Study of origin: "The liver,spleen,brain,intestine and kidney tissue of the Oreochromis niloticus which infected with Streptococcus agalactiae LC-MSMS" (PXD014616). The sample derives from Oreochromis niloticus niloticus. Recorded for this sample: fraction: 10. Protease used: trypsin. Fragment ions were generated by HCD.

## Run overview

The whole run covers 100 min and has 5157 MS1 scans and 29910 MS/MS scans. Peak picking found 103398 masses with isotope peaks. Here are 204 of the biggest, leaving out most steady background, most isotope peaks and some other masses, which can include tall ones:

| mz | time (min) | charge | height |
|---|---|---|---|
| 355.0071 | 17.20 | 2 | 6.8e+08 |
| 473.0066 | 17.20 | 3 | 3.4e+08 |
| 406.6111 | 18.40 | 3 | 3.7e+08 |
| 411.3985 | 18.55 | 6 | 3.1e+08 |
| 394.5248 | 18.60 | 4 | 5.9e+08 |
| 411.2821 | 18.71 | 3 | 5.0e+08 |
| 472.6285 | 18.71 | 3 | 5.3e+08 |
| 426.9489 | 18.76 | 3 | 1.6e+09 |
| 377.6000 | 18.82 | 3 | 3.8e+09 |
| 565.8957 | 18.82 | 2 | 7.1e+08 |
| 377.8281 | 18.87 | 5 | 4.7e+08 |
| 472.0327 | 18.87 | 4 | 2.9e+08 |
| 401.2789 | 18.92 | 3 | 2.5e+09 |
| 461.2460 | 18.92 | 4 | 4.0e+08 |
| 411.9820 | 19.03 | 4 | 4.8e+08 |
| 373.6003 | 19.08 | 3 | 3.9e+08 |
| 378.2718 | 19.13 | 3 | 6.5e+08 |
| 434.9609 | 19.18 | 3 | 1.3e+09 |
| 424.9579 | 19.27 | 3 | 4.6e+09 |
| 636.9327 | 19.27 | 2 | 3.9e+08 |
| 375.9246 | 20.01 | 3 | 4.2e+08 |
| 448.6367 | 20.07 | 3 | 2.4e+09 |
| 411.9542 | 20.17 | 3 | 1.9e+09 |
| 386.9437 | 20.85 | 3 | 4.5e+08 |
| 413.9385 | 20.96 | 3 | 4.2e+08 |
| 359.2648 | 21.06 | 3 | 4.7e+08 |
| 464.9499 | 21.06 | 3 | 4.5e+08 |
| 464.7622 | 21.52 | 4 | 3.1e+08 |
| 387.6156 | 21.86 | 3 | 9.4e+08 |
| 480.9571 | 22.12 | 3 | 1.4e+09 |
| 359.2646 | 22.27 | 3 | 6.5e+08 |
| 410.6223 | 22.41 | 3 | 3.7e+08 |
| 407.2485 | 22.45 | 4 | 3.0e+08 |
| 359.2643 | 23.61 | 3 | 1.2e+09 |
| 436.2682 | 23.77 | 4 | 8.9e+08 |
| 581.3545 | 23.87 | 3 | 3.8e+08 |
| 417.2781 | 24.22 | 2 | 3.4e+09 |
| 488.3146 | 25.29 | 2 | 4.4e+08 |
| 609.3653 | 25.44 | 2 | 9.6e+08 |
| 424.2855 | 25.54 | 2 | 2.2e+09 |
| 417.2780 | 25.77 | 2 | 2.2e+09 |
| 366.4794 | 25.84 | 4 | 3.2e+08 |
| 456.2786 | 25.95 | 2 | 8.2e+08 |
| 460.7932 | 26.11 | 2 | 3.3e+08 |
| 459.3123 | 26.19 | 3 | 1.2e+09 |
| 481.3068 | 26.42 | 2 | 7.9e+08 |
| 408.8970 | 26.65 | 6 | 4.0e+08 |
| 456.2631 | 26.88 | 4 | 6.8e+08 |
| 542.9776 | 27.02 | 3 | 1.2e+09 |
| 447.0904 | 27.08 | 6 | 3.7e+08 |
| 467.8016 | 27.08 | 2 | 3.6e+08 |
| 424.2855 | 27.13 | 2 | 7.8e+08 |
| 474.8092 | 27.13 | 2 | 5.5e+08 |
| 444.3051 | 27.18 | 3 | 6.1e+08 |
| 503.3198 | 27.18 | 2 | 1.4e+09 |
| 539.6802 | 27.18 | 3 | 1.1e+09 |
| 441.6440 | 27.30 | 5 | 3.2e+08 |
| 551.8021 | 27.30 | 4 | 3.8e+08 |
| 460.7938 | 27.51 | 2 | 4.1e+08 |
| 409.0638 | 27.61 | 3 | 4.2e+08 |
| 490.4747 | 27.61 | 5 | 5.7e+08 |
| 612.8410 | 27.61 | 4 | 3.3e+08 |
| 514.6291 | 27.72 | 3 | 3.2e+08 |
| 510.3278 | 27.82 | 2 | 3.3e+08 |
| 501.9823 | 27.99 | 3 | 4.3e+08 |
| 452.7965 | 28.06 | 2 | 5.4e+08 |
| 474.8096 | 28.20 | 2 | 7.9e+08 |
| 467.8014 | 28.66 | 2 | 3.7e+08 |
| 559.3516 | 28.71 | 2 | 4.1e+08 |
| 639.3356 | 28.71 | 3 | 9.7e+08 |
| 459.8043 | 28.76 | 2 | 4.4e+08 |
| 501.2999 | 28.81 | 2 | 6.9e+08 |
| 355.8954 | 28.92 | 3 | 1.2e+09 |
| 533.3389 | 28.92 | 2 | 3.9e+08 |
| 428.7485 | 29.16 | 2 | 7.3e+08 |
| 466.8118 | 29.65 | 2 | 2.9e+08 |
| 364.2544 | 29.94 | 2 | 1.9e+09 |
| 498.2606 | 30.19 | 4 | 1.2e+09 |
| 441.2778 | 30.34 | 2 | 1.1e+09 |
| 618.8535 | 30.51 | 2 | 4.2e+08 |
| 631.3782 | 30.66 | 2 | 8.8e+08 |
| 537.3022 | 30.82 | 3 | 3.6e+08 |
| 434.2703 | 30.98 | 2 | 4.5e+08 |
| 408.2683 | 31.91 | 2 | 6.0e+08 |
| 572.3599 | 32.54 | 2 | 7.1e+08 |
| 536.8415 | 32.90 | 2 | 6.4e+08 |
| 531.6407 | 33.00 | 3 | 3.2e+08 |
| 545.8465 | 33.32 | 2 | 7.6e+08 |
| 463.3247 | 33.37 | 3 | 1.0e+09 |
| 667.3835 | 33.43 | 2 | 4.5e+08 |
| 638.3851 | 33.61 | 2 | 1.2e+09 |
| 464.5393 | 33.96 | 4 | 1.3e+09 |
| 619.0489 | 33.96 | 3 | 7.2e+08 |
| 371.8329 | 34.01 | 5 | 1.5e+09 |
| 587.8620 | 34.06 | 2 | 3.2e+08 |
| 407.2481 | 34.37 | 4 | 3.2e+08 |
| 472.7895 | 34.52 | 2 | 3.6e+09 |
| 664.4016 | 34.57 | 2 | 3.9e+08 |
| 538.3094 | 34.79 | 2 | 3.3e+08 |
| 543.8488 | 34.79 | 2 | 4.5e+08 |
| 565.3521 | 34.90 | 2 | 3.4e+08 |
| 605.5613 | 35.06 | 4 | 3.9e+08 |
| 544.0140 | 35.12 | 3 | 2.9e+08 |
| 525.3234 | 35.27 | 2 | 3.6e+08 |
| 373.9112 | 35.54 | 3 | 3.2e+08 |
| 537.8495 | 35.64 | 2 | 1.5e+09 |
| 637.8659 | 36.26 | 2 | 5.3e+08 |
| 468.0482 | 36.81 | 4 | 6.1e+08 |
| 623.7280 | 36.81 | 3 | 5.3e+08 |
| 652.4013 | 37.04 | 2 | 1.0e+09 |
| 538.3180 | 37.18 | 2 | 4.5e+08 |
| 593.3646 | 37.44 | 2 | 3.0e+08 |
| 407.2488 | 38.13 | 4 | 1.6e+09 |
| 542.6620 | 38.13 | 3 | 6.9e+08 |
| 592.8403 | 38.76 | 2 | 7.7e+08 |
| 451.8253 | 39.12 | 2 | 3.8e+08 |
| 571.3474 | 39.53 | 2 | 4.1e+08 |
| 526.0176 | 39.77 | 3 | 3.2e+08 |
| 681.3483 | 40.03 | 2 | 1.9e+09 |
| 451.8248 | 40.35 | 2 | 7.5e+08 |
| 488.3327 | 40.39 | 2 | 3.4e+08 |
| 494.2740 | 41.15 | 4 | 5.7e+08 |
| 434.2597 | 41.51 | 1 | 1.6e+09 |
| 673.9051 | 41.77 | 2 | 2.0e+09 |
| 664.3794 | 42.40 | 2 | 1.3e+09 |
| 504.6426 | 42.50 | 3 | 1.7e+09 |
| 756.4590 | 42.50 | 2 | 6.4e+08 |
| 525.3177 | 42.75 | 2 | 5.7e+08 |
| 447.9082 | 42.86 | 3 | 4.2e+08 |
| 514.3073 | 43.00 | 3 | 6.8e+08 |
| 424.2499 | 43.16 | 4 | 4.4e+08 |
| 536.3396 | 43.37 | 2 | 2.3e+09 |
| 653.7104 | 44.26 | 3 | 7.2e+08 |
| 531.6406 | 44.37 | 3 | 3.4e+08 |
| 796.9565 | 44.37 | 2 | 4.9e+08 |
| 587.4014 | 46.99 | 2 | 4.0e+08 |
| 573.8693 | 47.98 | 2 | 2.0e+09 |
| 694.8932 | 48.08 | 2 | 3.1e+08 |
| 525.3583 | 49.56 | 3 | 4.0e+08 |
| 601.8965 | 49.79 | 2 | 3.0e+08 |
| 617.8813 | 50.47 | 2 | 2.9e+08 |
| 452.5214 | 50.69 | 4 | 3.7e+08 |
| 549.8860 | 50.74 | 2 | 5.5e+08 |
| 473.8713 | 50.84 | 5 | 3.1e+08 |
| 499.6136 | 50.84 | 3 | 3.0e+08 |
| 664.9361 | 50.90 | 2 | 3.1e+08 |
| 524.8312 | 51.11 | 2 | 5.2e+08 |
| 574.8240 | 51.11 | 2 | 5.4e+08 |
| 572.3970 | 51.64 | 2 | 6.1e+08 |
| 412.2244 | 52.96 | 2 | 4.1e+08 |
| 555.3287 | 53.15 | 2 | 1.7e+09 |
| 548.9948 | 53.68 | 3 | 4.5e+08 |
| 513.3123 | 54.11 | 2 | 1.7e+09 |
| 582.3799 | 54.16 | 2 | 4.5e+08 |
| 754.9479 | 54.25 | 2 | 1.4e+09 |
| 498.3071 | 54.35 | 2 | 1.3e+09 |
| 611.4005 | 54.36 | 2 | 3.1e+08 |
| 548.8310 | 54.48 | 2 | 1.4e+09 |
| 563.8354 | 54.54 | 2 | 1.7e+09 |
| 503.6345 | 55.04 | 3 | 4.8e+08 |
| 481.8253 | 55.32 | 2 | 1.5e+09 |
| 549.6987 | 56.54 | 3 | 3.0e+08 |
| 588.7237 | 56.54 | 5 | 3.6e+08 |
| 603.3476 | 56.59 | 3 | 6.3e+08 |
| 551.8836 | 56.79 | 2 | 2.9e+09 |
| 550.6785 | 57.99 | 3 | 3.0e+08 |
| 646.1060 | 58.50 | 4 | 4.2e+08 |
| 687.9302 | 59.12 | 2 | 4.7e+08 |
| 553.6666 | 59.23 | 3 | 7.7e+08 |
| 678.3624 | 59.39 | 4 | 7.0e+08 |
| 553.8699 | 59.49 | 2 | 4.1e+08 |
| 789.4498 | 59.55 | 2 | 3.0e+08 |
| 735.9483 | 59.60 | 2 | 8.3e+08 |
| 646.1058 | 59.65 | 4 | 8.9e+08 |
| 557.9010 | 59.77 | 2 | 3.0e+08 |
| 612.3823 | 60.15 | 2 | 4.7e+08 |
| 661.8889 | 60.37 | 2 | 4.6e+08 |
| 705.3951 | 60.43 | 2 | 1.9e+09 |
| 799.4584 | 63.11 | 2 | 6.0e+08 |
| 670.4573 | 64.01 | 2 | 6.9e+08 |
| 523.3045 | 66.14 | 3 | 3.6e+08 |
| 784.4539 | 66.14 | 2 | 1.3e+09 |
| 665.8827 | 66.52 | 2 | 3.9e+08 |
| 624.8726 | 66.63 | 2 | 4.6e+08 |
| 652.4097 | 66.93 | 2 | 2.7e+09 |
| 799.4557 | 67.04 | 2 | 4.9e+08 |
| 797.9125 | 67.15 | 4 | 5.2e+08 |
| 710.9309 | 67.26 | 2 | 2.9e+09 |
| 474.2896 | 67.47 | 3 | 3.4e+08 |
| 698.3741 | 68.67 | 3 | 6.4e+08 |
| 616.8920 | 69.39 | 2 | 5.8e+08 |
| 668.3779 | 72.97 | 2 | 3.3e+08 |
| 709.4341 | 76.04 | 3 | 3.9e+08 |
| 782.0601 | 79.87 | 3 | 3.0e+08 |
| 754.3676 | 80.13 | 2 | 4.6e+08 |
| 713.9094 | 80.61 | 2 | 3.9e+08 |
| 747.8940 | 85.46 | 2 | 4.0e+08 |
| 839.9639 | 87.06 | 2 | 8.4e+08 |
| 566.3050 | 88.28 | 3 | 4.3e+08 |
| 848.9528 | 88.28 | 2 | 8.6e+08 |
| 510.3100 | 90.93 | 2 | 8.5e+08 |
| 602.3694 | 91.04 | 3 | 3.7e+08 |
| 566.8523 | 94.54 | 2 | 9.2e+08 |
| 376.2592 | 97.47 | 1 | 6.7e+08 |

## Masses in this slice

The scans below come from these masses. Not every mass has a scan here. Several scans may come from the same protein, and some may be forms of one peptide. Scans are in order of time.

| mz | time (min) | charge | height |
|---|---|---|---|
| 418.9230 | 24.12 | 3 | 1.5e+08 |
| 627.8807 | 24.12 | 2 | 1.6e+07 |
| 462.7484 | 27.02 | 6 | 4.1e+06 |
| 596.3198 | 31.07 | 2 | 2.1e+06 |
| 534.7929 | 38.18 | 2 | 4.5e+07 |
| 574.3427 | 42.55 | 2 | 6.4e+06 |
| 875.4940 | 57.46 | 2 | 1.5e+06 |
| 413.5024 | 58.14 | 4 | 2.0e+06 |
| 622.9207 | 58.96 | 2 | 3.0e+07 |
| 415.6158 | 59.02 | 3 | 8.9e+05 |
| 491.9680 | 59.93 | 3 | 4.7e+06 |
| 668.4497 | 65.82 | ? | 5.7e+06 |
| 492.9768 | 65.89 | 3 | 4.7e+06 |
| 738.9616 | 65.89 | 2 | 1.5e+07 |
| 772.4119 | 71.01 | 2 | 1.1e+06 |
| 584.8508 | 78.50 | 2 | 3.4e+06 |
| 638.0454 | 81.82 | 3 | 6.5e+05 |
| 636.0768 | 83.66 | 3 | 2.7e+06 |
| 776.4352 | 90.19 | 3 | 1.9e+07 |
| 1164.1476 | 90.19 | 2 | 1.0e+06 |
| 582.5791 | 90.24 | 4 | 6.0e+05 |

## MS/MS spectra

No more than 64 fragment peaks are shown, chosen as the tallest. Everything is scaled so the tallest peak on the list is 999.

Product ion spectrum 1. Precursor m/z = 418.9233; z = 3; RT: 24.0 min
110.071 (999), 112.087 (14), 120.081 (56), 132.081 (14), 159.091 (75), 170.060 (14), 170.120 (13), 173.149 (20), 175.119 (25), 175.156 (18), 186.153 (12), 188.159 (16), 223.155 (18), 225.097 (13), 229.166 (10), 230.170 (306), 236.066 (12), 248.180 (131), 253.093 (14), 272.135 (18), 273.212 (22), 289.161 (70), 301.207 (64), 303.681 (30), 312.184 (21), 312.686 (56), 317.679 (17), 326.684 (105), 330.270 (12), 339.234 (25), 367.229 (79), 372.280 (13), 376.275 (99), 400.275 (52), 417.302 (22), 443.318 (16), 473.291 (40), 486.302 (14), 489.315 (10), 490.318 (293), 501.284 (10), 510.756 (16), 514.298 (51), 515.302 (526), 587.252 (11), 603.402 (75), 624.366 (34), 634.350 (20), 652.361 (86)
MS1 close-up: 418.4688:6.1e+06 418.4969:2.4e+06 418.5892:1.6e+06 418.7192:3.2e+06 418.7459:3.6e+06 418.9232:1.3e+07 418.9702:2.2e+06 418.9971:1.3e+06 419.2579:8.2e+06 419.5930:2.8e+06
Best match: (tmt)-AVDHINK(tmt) [0.99]
From: phosphopyruvate hydratase (ENO1, A0A669E8K2)
Assigned peaks: 376.275 is y1 | 490.318 is y2 | 603.402 is y3 | 301.207 is b1 | 400.275 is b2 | 515.302 is b3 | 652.361 is b4 | 326.684 is b4^2 | 473.291 is y2-NH3 | 634.350 is b4-H2O | 317.679 is b4-H2O^2 | 273.212 is a1 | 372.280 is a2 | 624.366 is a4 | 225.097 is internal-DH-CO | 253.093 is internal-DH | 110.071 is Imm-H | 230.170 is intact tag

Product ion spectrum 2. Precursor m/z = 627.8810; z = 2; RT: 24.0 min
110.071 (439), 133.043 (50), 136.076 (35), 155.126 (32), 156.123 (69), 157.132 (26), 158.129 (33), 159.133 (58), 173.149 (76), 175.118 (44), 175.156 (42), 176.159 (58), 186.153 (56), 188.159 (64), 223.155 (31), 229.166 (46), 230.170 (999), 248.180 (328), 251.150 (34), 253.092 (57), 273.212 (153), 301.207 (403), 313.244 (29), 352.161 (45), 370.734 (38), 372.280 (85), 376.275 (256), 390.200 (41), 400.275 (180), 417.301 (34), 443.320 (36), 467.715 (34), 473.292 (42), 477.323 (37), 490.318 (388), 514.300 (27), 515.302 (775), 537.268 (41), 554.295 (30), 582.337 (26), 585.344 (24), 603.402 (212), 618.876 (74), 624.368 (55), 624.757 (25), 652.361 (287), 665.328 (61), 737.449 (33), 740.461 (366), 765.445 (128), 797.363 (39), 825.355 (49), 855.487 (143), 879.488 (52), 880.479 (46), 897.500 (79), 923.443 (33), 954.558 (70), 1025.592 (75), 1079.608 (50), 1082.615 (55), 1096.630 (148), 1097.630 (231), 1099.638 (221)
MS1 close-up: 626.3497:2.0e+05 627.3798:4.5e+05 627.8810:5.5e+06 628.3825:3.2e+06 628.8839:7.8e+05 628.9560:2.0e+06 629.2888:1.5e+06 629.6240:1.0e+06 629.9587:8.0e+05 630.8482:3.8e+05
The same neutral mass as scan 1, at another charge and at about the same time. The peaks in common include scan 1's b1, b2, b3, b4, y1, y2 and y3.
Best match: (tmt)-AVDHINK(tmt) [0.99]
From: phosphopyruvate hydratase (ENO1, A0A669E8K2)
Assigned peaks: 376.275 is y1 | 490.318 is y2 | 603.402 is y3 | 740.461 is y4 | 370.734 is y4^2 | 855.487 is y5 | 954.558 is y6 | 301.207 is b1 | 400.275 is b2 | 515.302 is b3 | 652.361 is b4 | 765.445 is b5 | 879.488 is b6 | 473.292 is y2-NH3 | 273.212 is a1 | 372.280 is a2 | 624.368 is a4 | 737.449 is a5 | 618.876 is prec-H2O^2 | 223.155 is internal-HI-CO | 251.150 is internal-HI | 253.092 is internal-DH | 352.161 is internal-VDH | 110.071 is Imm-H | 230.170 is intact tag

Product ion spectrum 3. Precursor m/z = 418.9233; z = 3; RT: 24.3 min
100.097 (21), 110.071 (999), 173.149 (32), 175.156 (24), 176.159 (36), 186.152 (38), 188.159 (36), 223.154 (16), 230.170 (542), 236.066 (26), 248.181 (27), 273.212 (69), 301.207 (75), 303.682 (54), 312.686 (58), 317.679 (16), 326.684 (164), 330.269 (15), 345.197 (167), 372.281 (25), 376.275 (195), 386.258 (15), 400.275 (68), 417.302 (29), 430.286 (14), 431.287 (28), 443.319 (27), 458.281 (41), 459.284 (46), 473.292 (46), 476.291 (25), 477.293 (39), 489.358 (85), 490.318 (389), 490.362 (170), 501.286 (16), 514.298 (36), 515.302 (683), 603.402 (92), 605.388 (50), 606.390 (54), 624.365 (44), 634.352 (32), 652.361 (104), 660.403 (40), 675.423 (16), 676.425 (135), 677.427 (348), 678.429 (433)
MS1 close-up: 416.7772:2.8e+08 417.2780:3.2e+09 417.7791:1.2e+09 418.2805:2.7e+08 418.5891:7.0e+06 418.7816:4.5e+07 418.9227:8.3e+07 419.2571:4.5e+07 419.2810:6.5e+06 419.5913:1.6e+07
Same precursor as scan 1 and at about the same time. Shared peaks include that scan's b1, b2, b3, b4, b4^2, y1, y2 and y3.
Best match: (tmt)-AVDHINK(tmt) [0.99]
From: phosphopyruvate hydratase (ENO1, A0A669E8K2)
Assigned peaks: 376.275 is y1 | 490.318 is y2 | 603.402 is y3 | 301.207 is b1 | 400.275 is b2 | 515.302 is b3 | 652.361 is b4 | 326.684 is b4^2 | 473.292 is y2-NH3 | 634.352 is b4-H2O | 317.679 is b4-H2O^2 | 273.212 is a1 | 372.281 is a2 | 624.365 is a4 | 110.071 is Imm-H | 230.170 is intact tag

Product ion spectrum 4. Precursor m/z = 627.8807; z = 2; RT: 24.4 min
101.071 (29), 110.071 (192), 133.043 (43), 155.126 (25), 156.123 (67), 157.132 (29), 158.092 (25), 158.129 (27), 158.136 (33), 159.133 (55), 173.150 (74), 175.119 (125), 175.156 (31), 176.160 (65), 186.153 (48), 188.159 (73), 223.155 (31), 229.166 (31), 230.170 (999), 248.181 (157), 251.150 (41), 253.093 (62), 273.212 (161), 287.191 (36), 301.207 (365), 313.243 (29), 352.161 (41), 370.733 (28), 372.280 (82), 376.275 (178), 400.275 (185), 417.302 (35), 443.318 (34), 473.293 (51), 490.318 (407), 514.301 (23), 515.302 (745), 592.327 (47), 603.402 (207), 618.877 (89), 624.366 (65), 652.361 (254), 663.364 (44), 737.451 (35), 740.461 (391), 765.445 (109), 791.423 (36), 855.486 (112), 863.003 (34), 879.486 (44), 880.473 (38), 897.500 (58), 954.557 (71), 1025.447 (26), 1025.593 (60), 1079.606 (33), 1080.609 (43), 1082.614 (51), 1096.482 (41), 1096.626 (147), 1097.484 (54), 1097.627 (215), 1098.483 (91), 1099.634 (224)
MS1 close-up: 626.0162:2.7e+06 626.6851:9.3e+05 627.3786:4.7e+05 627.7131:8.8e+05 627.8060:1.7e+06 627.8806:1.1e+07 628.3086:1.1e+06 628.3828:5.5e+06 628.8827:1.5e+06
Same precursor as scan 2 and at about the same time. Shared peaks include that scan's b6, y1, y2, y3, y4, y4^2, y5 and y6.
Best match: (tmt)-AVDHINK(tmt) [0.99]
From: phosphopyruvate hydratase (ENO1, A0A669E8K2)
Assigned peaks: 376.275 is y1 | 490.318 is y2 | 603.402 is y3 | 740.461 is y4 | 370.733 is y4^2 | 855.486 is y5 | 954.557 is y6 | 301.207 is b1 | 400.275 is b2 | 515.302 is b3 | 652.361 is b4 | 765.445 is b5 | 879.486 is b6 | 473.293 is y2-NH3 | 273.212 is a1 | 372.280 is a2 | 624.366 is a4 | 737.451 is a5 | 618.877 is prec-H2O^2 | 223.155 is internal-HI-CO | 251.150 is internal-HI | 253.093 is internal-DH | 352.161 is internal-VDH | 110.071 is Imm-H | 230.170 is intact tag

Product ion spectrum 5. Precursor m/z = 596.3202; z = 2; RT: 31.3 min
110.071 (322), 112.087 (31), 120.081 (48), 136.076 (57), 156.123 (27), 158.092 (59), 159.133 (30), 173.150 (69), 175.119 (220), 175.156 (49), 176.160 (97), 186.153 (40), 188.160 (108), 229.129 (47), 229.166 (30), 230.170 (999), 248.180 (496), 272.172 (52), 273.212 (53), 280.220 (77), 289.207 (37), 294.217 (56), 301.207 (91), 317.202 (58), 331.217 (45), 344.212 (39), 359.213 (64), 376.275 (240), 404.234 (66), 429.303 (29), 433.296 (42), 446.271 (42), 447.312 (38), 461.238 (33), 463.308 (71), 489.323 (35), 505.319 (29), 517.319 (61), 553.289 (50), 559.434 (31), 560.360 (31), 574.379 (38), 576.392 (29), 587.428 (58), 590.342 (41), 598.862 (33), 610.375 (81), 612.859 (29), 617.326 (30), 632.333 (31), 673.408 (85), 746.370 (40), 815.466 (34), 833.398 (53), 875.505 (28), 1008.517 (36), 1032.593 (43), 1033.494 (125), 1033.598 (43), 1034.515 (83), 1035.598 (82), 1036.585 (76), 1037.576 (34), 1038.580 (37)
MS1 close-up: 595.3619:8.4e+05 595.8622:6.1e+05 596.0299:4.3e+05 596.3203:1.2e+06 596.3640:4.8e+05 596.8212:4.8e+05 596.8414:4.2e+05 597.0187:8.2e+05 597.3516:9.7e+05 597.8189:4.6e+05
Best match: (tmt)-AC(cam)VGESLAR [0.90]
From: Cytochrome P450, family 2, subfamily Y, polypeptide 3 (LOC109205079, A0A669D7C8)
Assigned peaks: 175.119 is y1 | 446.271 is y4 | 632.333 is y6 | 301.207 is b1 | 461.238 is b2 | 617.326 is b4 | 746.370 is b5 | 833.398 is b6 | 158.092 is y1-NH3 | 229.129 is y2-NH3 | 273.212 is a1 | 112.087 is Imm-R-NH3 | 230.170 is intact tag

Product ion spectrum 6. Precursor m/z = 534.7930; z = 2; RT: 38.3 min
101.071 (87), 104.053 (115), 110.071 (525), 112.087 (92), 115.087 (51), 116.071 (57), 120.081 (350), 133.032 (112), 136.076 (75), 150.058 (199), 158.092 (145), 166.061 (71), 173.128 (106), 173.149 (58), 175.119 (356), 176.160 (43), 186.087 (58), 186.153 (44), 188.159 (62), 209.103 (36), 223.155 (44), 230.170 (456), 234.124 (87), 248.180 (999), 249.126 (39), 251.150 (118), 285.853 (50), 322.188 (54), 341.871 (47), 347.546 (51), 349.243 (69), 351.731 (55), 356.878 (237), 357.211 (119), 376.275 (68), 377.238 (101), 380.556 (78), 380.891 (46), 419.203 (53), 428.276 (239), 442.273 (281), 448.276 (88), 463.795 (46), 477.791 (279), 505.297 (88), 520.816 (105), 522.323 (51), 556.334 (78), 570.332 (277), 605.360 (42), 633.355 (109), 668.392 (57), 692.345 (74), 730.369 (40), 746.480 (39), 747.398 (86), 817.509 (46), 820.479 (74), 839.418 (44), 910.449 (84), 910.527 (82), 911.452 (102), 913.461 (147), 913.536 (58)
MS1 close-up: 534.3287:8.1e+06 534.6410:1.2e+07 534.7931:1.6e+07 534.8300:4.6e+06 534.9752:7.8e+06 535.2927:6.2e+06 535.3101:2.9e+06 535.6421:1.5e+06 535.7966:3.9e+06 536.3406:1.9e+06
Best match: (tmt)-FAGQNFR [0.99]
From: phosphopyruvate hydratase (ENO1, A0A669E8K2)
Assigned peaks: 175.119 is y1 | 322.188 is y2 | 692.345 is y6 | 377.238 is b1 | 448.276 is b2 | 505.297 is b3 | 633.355 is b4 | 747.398 is b5 | 158.092 is y1-NH3 | 419.203 is y3-NH3 | 730.369 is b5-NH3 | 349.243 is a1 | 605.360 is a4 | 101.071 is Imm-Q | 112.087 is Imm-R-NH3 | 120.081 is Imm-F | 230.170 is intact tag

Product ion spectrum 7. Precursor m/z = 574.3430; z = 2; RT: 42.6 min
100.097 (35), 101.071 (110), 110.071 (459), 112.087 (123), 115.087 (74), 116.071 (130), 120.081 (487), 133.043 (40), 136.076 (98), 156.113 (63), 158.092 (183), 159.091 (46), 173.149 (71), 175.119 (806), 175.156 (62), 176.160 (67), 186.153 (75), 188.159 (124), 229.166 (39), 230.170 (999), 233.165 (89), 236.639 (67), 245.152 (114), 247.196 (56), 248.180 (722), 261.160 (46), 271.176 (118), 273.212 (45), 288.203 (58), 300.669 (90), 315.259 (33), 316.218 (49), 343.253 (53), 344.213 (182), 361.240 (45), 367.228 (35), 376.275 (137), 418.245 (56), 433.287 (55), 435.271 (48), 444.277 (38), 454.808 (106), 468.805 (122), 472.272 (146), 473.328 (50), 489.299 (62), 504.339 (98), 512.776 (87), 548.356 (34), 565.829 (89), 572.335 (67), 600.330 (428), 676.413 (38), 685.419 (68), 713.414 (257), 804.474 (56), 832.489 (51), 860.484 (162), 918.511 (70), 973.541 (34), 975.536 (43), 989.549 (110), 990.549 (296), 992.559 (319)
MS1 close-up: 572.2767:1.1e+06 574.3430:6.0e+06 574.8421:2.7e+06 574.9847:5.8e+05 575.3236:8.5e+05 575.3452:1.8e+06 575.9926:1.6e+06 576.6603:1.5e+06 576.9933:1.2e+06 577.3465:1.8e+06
Best match: (tmt)-NQQIFLR [0.99]
From: Growth factor receptor-bound protein 2 (Grb2, A0AA51GJ75)
Assigned peaks: 175.119 is y1 | 288.203 is y2 | 435.271 is y3 | 548.356 is y4 | 676.413 is y5 | 804.474 is y6 | 344.213 is b1 | 472.272 is b2 | 600.330 is b3 | 713.414 is b4 | 860.484 is b5 | 158.092 is y1-NH3 | 271.176 is y2-NH3 | 418.245 is y3-NH3 | 316.218 is a1 | 444.277 is a2 | 572.335 is a3 | 685.419 is a4 | 832.489 is a5 | 565.829 is prec-NH3^2 | 101.071 is Imm-Q | 112.087 is Imm-R-NH3 | 120.081 is Imm-F | 230.170 is intact tag

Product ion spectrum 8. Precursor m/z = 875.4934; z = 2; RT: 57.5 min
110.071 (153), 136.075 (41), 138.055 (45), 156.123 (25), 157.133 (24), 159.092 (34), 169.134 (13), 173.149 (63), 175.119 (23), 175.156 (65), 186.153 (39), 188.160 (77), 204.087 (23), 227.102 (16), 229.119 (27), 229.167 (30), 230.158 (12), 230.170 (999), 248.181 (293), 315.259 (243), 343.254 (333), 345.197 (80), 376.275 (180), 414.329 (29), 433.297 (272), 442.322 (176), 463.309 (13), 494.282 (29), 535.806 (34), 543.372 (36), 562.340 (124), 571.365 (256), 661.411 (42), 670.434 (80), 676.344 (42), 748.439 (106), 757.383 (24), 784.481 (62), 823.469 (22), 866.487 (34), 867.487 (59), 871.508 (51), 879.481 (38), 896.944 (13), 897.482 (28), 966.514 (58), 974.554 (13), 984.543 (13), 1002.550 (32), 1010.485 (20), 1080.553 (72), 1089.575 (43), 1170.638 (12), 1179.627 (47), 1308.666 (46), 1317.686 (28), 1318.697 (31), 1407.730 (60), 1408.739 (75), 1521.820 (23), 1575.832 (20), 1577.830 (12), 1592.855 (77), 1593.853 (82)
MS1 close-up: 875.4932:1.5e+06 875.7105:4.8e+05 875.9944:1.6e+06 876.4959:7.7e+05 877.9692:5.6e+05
Best match: (tmt)-IVEVNSMSVEGK(tmt) [0.99]
From: Na(+)/H(+) exchange regulatory cofactor NHE-RF1 (NHERF1, I3KTJ6)
Assigned peaks: 376.275 is y1 | 433.297 is y2 | 562.340 is y3 | 661.411 is y4 | 748.439 is y5 | 879.481 is y6 | 966.514 is y7 | 1080.553 is y8 | 1179.627 is y9 | 1308.666 is y10 | 1407.730 is y11 | 343.254 is b1 | 442.322 is b2 | 571.365 is b3 | 670.434 is b4 | 784.481 is b5 | 871.508 is b6 | 1002.550 is b7 | 1089.575 is b8 | 1317.686 is b10 | 984.543 is b7-H2O | 1170.638 is b9-H2O | 315.259 is a1 | 414.329 is a2 | 543.372 is a3 | 974.554 is a7 | 866.487 is prec-H2O^2 | 229.119 is internal-VE | 230.170 is intact tag | 1318.697 is b10 13C | 1408.739 is y11 13C

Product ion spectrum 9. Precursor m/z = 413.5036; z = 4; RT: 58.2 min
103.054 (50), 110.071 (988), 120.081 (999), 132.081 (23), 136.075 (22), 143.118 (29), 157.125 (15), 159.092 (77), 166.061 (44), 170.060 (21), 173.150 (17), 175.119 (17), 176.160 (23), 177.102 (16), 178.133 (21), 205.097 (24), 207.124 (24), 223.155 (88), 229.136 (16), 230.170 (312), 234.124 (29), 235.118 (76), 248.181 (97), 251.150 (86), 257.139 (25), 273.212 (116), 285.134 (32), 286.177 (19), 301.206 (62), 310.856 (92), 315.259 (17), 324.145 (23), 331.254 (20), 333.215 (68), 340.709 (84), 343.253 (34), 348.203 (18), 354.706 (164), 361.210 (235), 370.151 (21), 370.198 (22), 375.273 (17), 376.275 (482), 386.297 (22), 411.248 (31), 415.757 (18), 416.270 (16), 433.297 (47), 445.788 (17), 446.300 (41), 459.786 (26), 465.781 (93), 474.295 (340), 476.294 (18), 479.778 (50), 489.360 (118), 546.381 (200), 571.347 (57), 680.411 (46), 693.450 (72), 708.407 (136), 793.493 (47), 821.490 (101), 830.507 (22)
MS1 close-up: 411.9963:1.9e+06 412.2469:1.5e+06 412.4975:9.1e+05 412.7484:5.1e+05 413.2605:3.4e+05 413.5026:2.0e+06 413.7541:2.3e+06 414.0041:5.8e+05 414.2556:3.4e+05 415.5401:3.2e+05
Best match: (tmt)-MLPHLHFGLK(tmt) [0.99]
From: Lysine--tRNA ligase (KARS1, A0A669BFG6)
Assigned peaks: 376.275 is y1 | 489.360 is y2 | 546.381 is y3 | 693.450 is y4 | 830.507 is y5 | 415.757 is y5^2 | 361.210 is b1 | 474.295 is b2 | 571.347 is b3 | 708.407 is b4 | 354.706 is b4^2 | 821.490 is b5 | 411.248 is b5^2 | 479.778 is b6^2 | 333.215 is a1 | 446.300 is a2 | 680.411 is a4 | 793.493 is a5 | 177.102 is internal-FG-CO | 205.097 is internal-FG | 207.124 is internal-PH-CO | 223.155 is internal-HL-CO | 235.118 is internal-PH | 251.150 is internal-HL | 257.139 is internal-HF-CO | 285.134 is internal-HF | 348.203 is internal-LPH | 110.071 is Imm-H | 120.081 is Imm-F | 230.170 is intact tag

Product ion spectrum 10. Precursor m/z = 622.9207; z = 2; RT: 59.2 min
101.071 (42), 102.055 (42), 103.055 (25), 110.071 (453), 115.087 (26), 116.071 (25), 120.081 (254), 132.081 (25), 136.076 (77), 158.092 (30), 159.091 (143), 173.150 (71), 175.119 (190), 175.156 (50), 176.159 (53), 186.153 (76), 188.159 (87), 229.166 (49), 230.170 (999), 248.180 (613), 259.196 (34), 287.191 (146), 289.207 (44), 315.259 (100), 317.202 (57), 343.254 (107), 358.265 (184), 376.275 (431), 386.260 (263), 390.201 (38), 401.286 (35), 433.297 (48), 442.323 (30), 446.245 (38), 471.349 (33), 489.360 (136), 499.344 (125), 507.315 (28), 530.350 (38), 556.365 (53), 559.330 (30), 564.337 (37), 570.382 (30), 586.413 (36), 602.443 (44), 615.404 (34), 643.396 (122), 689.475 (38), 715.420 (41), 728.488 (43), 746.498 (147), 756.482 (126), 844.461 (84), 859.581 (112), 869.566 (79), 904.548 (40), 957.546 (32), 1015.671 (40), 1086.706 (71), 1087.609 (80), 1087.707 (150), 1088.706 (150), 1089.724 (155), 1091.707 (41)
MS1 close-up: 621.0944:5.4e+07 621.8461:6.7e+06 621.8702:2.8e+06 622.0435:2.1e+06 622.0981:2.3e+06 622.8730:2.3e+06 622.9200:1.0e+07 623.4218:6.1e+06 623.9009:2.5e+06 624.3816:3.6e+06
Best match: (tmt)-GVIGSIIK(tmt) [0.99]
From: Calpain, small subunit 1 b (CAPNS1, I3IY74)
Assigned peaks: 376.275 is y1 | 489.360 is y2 | 602.443 is y3 | 689.475 is y4 | 746.498 is y5 | 859.581 is y6 | 287.191 is b1 | 386.260 is b2 | 499.344 is b3 | 556.365 is b4 | 643.396 is b5 | 756.482 is b6 | 869.566 is b7 | 728.488 is y5-H2O | 259.196 is a1 | 358.265 is a2 | 471.349 is a3 | 615.404 is a5 | 230.170 is intact tag

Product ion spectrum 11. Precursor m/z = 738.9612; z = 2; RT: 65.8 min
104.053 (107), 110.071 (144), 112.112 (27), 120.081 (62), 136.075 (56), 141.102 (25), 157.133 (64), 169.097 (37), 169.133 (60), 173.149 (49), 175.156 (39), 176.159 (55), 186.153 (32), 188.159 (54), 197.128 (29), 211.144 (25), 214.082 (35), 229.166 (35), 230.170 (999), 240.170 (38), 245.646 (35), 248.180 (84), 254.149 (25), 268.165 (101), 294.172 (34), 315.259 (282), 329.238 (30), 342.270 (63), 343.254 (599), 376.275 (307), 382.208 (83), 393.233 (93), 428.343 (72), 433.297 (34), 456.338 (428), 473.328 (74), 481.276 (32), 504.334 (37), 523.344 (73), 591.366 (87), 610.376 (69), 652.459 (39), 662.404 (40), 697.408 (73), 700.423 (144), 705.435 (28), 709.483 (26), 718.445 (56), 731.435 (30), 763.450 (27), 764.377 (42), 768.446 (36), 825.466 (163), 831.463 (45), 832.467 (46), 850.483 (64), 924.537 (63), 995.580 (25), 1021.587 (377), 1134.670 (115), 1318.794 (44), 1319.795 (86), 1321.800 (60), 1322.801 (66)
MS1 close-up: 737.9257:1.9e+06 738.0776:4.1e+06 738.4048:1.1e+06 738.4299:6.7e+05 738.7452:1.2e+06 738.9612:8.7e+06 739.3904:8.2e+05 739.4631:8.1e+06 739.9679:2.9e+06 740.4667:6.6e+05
Best match: (tmt)-ILPVGASSFK(tmt) [0.99]
From: phosphopyruvate hydratase (ENO1, A0A669E8K2)
Assigned peaks: 376.275 is y1 | 523.344 is y2 | 610.376 is y3 | 697.408 is y4 | 768.446 is y5 | 825.466 is y6 | 924.537 is y7 | 1021.587 is y8 | 1134.670 is y9 | 343.254 is b1 | 456.338 is b2 | 652.459 is b4 | 709.483 is b5 | 315.259 is a1 | 428.343 is a2 | 169.133 is internal-PV-CO | 197.128 is internal-PV | 211.144 is internal-LP | 254.149 is internal-PVG | 120.081 is Imm-F | 230.170 is intact tag

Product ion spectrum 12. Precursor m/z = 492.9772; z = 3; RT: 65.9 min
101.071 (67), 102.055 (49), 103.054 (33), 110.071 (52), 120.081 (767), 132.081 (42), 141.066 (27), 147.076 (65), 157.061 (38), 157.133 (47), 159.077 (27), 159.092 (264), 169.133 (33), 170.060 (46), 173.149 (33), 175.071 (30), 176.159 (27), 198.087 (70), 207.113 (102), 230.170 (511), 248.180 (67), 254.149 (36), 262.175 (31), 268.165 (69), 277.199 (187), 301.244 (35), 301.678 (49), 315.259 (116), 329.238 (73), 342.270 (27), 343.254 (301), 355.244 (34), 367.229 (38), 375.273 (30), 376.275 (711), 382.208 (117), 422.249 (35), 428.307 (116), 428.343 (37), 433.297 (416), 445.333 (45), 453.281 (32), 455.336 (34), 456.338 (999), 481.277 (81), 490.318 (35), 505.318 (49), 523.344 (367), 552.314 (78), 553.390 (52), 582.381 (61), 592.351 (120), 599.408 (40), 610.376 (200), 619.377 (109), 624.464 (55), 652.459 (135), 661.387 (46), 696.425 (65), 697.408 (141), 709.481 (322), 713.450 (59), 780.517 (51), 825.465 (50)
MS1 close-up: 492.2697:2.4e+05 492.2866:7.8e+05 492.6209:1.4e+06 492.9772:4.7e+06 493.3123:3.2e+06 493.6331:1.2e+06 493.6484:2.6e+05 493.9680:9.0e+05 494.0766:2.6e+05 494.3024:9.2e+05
The same neutral mass as scan 11, at another charge and at about the same time. The peaks in common include scan 11's b2, b4, b5, y1, y2, y3, y4 and y6.
Best match: (tmt)-ILPVGASSFK(tmt) [0.99]
From: phosphopyruvate hydratase (ENO1, A0A669E8K2)
Assigned peaks: 376.275 is y1 | 523.344 is y2 | 262.175 is y2^2 | 610.376 is y3 | 697.408 is y4 | 825.465 is y6 | 343.254 is b1 | 456.338 is b2 | 553.390 is b3 | 652.459 is b4 | 709.481 is b5 | 780.517 is b6 | 315.259 is a1 | 428.343 is a2 | 624.464 is a4 | 141.066 is internal-AS-H2O | 147.076 is internal-SS-CO | 157.061 is internal-SS-H2O | 159.077 is internal-AS | 175.071 is internal-SS | 254.149 is internal-PVG | 120.081 is Imm-F | 230.170 is intact tag

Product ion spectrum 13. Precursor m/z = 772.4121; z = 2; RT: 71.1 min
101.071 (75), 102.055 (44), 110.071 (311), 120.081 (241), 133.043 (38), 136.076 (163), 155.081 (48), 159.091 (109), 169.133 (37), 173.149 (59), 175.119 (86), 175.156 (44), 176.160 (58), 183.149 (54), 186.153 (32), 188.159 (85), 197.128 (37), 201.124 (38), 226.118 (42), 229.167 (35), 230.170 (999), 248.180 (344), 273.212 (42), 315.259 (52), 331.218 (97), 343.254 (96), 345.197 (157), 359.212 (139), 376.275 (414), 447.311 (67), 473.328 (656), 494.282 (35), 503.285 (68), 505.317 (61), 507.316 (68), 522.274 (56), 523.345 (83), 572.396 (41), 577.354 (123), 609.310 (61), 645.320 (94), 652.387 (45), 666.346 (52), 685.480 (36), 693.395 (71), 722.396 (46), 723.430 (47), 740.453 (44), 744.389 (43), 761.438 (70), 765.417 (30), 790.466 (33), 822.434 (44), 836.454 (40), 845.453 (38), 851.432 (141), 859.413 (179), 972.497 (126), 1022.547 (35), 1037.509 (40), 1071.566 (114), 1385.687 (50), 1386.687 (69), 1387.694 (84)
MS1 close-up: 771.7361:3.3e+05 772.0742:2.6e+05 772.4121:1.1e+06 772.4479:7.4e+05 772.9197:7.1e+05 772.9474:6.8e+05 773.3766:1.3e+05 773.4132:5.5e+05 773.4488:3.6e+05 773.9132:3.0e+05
Best match: (tmt)-EYSLEWMK(tmt) [0.99]
From: NAD-dependent protein deacetylase (SIRT2, I3KII7)
Assigned peaks: 376.275 is y1 | 507.316 is y2 | 693.395 is y3 | 822.434 is y4 | 1022.547 is y6 | 359.212 is b1 | 522.274 is b2 | 609.310 is b3 | 722.396 is b4 | 851.432 is b5 | 1037.509 is b6 | 331.218 is a1 | 494.282 is a2 | 102.055 is Imm-E | 136.076 is Imm-Y | 159.091 is Imm-W | 230.170 is intact tag
Likely interfering peptide: (tmt)-DWNVDLVPK(tmt) (2+), giving 473.328 is y2 | 572.396 is y3 | 645.320 is b3 | 685.480 is y4 | 744.389 is b4 | 859.413 is b5 | 972.497 is b6 | 1071.566 is b7

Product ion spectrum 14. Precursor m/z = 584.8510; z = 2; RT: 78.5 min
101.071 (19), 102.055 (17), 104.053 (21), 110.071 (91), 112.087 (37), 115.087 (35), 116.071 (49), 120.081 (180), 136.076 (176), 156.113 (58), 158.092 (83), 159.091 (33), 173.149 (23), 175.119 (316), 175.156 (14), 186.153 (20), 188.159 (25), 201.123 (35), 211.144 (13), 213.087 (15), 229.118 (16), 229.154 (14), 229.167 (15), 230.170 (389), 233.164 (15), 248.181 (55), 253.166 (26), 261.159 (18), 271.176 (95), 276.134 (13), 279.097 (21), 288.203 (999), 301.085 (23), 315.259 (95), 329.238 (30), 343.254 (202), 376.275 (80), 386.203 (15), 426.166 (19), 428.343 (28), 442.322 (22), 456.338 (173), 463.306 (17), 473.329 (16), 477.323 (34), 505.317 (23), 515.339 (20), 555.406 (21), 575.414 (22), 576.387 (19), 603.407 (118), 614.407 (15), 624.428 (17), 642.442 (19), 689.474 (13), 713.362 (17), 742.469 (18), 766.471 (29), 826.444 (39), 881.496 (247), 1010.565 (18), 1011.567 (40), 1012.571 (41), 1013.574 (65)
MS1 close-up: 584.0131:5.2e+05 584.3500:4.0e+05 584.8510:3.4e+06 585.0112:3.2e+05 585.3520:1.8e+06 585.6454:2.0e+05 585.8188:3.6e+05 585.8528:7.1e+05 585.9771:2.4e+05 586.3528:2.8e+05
Best match: (tmt)-LLFYDLR [0.85]; else (tmt)-LLFYDIR [0.15]
From: Lysine--tRNA ligase (KARS1, A0A669BFG6)
Assigned peaks for the first candidate: 175.119 is y1 | 288.203 is y2 | 713.362 is y5 | 826.444 is y6 | 343.254 is b1 | 456.338 is b2 | 603.407 is b3 | 766.471 is b4 | 881.496 is b5 | 158.092 is y1-NH3 | 271.176 is y2-NH3 | 386.203 is y3-NH3 | 315.259 is a1 | 428.343 is a2 | 575.414 is a3 | 201.123 is internal-DL-CO | 229.118 is internal-DL | 233.164 is internal-LF-CO | 261.159 is internal-LF | 279.097 is internal-YD | 426.166 is internal-FYD | 112.087 is Imm-R-NH3 | 120.081 is Imm-F | 136.076 is Imm-Y | 230.170 is intact tag

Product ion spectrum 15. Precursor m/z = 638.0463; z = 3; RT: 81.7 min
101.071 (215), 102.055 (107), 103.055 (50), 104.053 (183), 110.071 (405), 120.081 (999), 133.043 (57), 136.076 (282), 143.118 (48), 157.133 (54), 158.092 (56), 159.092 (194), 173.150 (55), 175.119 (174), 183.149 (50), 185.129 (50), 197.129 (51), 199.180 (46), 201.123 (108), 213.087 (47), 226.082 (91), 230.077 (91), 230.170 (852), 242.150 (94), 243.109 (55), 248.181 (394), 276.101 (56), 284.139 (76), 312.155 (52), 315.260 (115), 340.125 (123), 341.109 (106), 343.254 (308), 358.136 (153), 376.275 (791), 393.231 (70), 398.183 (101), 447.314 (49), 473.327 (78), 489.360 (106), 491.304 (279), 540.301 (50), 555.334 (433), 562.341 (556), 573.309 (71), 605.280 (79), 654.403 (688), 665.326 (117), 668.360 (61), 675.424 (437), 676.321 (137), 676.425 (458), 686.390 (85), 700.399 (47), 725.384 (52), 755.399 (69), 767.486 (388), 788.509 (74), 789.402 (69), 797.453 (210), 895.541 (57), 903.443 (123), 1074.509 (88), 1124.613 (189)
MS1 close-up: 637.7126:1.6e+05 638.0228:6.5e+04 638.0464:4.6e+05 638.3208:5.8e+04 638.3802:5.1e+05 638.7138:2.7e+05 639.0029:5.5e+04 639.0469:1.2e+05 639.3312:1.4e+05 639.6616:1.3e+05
Best match: (tmt)-LPDVIQNDILADK(tmt) [0.99]
From: alpha-1,2-Mannosidase (MAN1A1, A0A669BP69)
Assigned peaks: 376.275 is y1 | 491.304 is y2 | 562.341 is y3 | 675.424 is y4 | 788.509 is y5 | 343.254 is b1 | 555.334 is b3 | 654.403 is b4 | 767.486 is b5 | 895.541 is b6 | 1124.613 is b8 | 315.260 is a1 | 312.155 is internal-PDV | 358.136 is internal-QND | 101.071 is Imm-Q | 230.170 is intact tag

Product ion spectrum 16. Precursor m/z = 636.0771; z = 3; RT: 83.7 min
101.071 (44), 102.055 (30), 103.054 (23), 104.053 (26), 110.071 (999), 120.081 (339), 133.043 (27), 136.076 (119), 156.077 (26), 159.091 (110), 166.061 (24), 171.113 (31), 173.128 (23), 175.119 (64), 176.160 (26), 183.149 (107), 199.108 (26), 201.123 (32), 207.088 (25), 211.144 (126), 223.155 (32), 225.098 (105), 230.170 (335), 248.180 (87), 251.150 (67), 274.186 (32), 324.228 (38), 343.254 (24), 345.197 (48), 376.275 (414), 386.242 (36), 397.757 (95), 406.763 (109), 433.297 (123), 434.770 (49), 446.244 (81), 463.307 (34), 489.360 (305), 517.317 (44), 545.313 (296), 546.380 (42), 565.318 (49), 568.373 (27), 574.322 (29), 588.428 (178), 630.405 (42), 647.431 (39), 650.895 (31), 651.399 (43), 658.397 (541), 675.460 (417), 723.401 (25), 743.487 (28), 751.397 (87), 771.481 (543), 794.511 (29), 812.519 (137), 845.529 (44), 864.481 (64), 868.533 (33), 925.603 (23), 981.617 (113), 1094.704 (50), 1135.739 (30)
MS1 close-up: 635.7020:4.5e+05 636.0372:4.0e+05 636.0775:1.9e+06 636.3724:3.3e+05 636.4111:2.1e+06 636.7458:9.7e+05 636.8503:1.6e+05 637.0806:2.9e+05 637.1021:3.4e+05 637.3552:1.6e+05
Best match: (tmt)-DTVIIPLLHSVLK(tmt) [0.99]
From: Cytochrome P450, family 2, subfamily Y, polypeptide 3 (LOC109205079, A0A669D7C8)
Assigned peaks: 376.275 is y1 | 489.360 is y2 | 588.428 is y3 | 675.460 is y4 | 812.519 is y5 | 406.763 is y5^2 | 925.603 is y6 | 463.307 is y6^2 | 1135.739 is y8 | 568.373 is y8^2 | 345.197 is b1 | 446.244 is b2 | 545.313 is b3 | 658.397 is b4 | 771.481 is b5 | 868.533 is b6 | 981.617 is b7 | 1094.704 is b8 | 794.511 is y5-H2O | 397.757 is y5-H2O^2 | 650.895 is b10-H2O^2 | 517.317 is a3 | 743.487 is a5 | 630.405 is prec-NH3^3 | 173.128 is internal-TV-CO | 183.149 is internal-IP-CO | 201.123 is internal-TV | 207.088 is internal-HS-H2O | 211.144 is internal-IP | 223.155 is internal-LH-CO | 225.098 is internal-HS | 251.150 is internal-LH | 324.228 is internal-IIP | 110.071 is Imm-H | 230.170 is intact tag | 651.399 is b10-H2O^2 13C
Likely interfering peptide: (tmt)-TFSWIVTPTTLGK(tmt) (3+), giving 433.297 is y2 | 546.380 is y3 | 565.318 is b3 | 647.431 is y4 | 751.397 is b4 | 845.529 is y6 | 864.481 is b5

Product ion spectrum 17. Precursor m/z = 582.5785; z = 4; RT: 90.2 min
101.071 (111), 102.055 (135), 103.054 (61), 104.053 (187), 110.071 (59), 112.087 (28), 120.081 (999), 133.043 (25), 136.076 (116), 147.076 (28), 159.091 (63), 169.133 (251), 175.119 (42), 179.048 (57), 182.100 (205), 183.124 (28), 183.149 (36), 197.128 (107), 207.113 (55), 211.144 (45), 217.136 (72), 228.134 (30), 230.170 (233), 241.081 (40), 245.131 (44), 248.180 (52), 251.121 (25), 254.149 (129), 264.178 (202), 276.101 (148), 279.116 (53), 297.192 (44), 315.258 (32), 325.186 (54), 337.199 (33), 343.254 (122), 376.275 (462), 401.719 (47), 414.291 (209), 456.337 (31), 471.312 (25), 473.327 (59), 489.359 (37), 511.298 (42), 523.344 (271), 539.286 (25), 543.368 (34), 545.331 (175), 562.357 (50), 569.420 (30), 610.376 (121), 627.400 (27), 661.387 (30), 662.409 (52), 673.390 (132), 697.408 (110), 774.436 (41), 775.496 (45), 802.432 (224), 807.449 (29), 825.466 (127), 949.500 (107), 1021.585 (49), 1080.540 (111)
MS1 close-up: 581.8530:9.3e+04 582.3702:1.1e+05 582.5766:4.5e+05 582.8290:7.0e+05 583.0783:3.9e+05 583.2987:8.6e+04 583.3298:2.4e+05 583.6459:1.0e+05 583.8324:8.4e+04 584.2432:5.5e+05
Against scan 12, the neutral mass is about 850.38 Da heavier. The peaks in common include that scan's b1, y1, y2, y3, y4 and y6.
Best match: (tmt)-LAMQEFMILPVGASSFK(tmt) [0.99]
From: phosphopyruvate hydratase (ENO1, A0A669E8K2)
Assigned peaks: 376.275 is y1 | 523.344 is y2 | 610.376 is y3 | 697.408 is y4 | 825.466 is y6 | 1021.585 is y8 | 511.298 is y8^2 | 343.254 is b1 | 414.291 is b2 | 545.331 is b3 | 673.390 is b4 | 802.432 is b5 | 949.500 is b6 | 1080.540 is b7 | 807.449 is y6-H2O | 315.258 is a1 | 774.436 is a5 | 169.133 is internal-PV-CO | 183.149 is internal-LP-CO | 197.128 is internal-PV | 211.144 is internal-LP | 217.136 is internal-MI-CO | 228.134 is internal-VGA | 245.131 is internal-MI | 251.121 is internal-FM-CO | 254.149 is internal-PVG | 279.116 is internal-FM | 325.186 is internal-PVGA | 101.071 is Imm-Q | 102.055 is Imm-E | 104.053 is Imm-M | 120.081 is Imm-F | 230.170 is intact tag

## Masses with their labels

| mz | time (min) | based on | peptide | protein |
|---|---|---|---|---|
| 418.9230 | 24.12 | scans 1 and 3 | (tmt)-AVDHINK(tmt) | ENO1 |
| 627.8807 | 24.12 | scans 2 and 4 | (tmt)-AVDHINK(tmt) | ENO1 |
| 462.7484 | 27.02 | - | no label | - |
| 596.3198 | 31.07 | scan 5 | (tmt)-AC(cam)VGESLAR | Cytochrome P450, family 2, subfamily Y, polypeptide 3 (A0A669D7C8) |
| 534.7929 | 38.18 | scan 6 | (tmt)-FAGQNFR | ENO1 |
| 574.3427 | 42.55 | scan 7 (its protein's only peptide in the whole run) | (tmt)-NQQIFLR | Grb2 (rests on one peptide) |
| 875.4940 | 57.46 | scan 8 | (tmt)-IVEVNSMSVEGK(tmt) | NHERF1 |
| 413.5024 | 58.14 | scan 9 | (tmt)-MLPHLHFGLK(tmt) | KARS1 |
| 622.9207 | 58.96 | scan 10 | (tmt)-GVIGSIIK(tmt) | CAPNS1 |
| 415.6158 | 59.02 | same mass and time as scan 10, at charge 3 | (tmt)-GVIGSIIK(tmt) | CAPNS1 |
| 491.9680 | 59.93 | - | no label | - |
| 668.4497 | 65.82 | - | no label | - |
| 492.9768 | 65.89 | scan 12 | (tmt)-ILPVGASSFK(tmt) | ENO1 |
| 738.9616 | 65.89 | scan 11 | (tmt)-ILPVGASSFK(tmt) | ENO1 |
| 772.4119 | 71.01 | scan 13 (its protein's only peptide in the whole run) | (tmt)-EYSLEWMK(tmt) | SIRT2 (rests on one peptide) |
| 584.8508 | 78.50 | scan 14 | (tmt)-LLFYDLR | KARS1 |
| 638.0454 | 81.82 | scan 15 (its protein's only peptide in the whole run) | (tmt)-LPDVIQNDILADK(tmt) | MAN1A1 (rests on one peptide) |
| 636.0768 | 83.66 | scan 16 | (tmt)-DTVIIPLLHSVLK(tmt) | Cytochrome P450, family 2, subfamily Y, polypeptide 3 (A0A669D7C8) |
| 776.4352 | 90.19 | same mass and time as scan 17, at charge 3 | (tmt)-LAMQEFMILPVGASSFK(tmt) | ENO1 |
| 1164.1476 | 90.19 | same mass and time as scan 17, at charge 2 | (tmt)-LAMQEFMILPVGASSFK(tmt) | ENO1 |
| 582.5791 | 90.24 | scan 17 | (tmt)-LAMQEFMILPVGASSFK(tmt) | ENO1 |

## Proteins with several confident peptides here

- Scans 1, 2, 3, 4, 6, 11, 12 and 17: 4 peptides of phosphopyruvate hydratase (ENO1, A0A669E8K2). These scans cover residues 84-90, 182-198 and 442-448 of its 451 residues.
- Scans 5 and 16: 2 peptides of Cytochrome P450, family 2, subfamily Y, polypeptide 3 (LOC109205079, A0A669D7C8). These scans cover residues 387-399 and 437-445 of its 493 residues.
- Scans 9 and 14: 2 peptides of Lysine--tRNA ligase (KARS1, A0A669BFG6). These scans cover residues 161-167 and 231-240 of its 608 residues.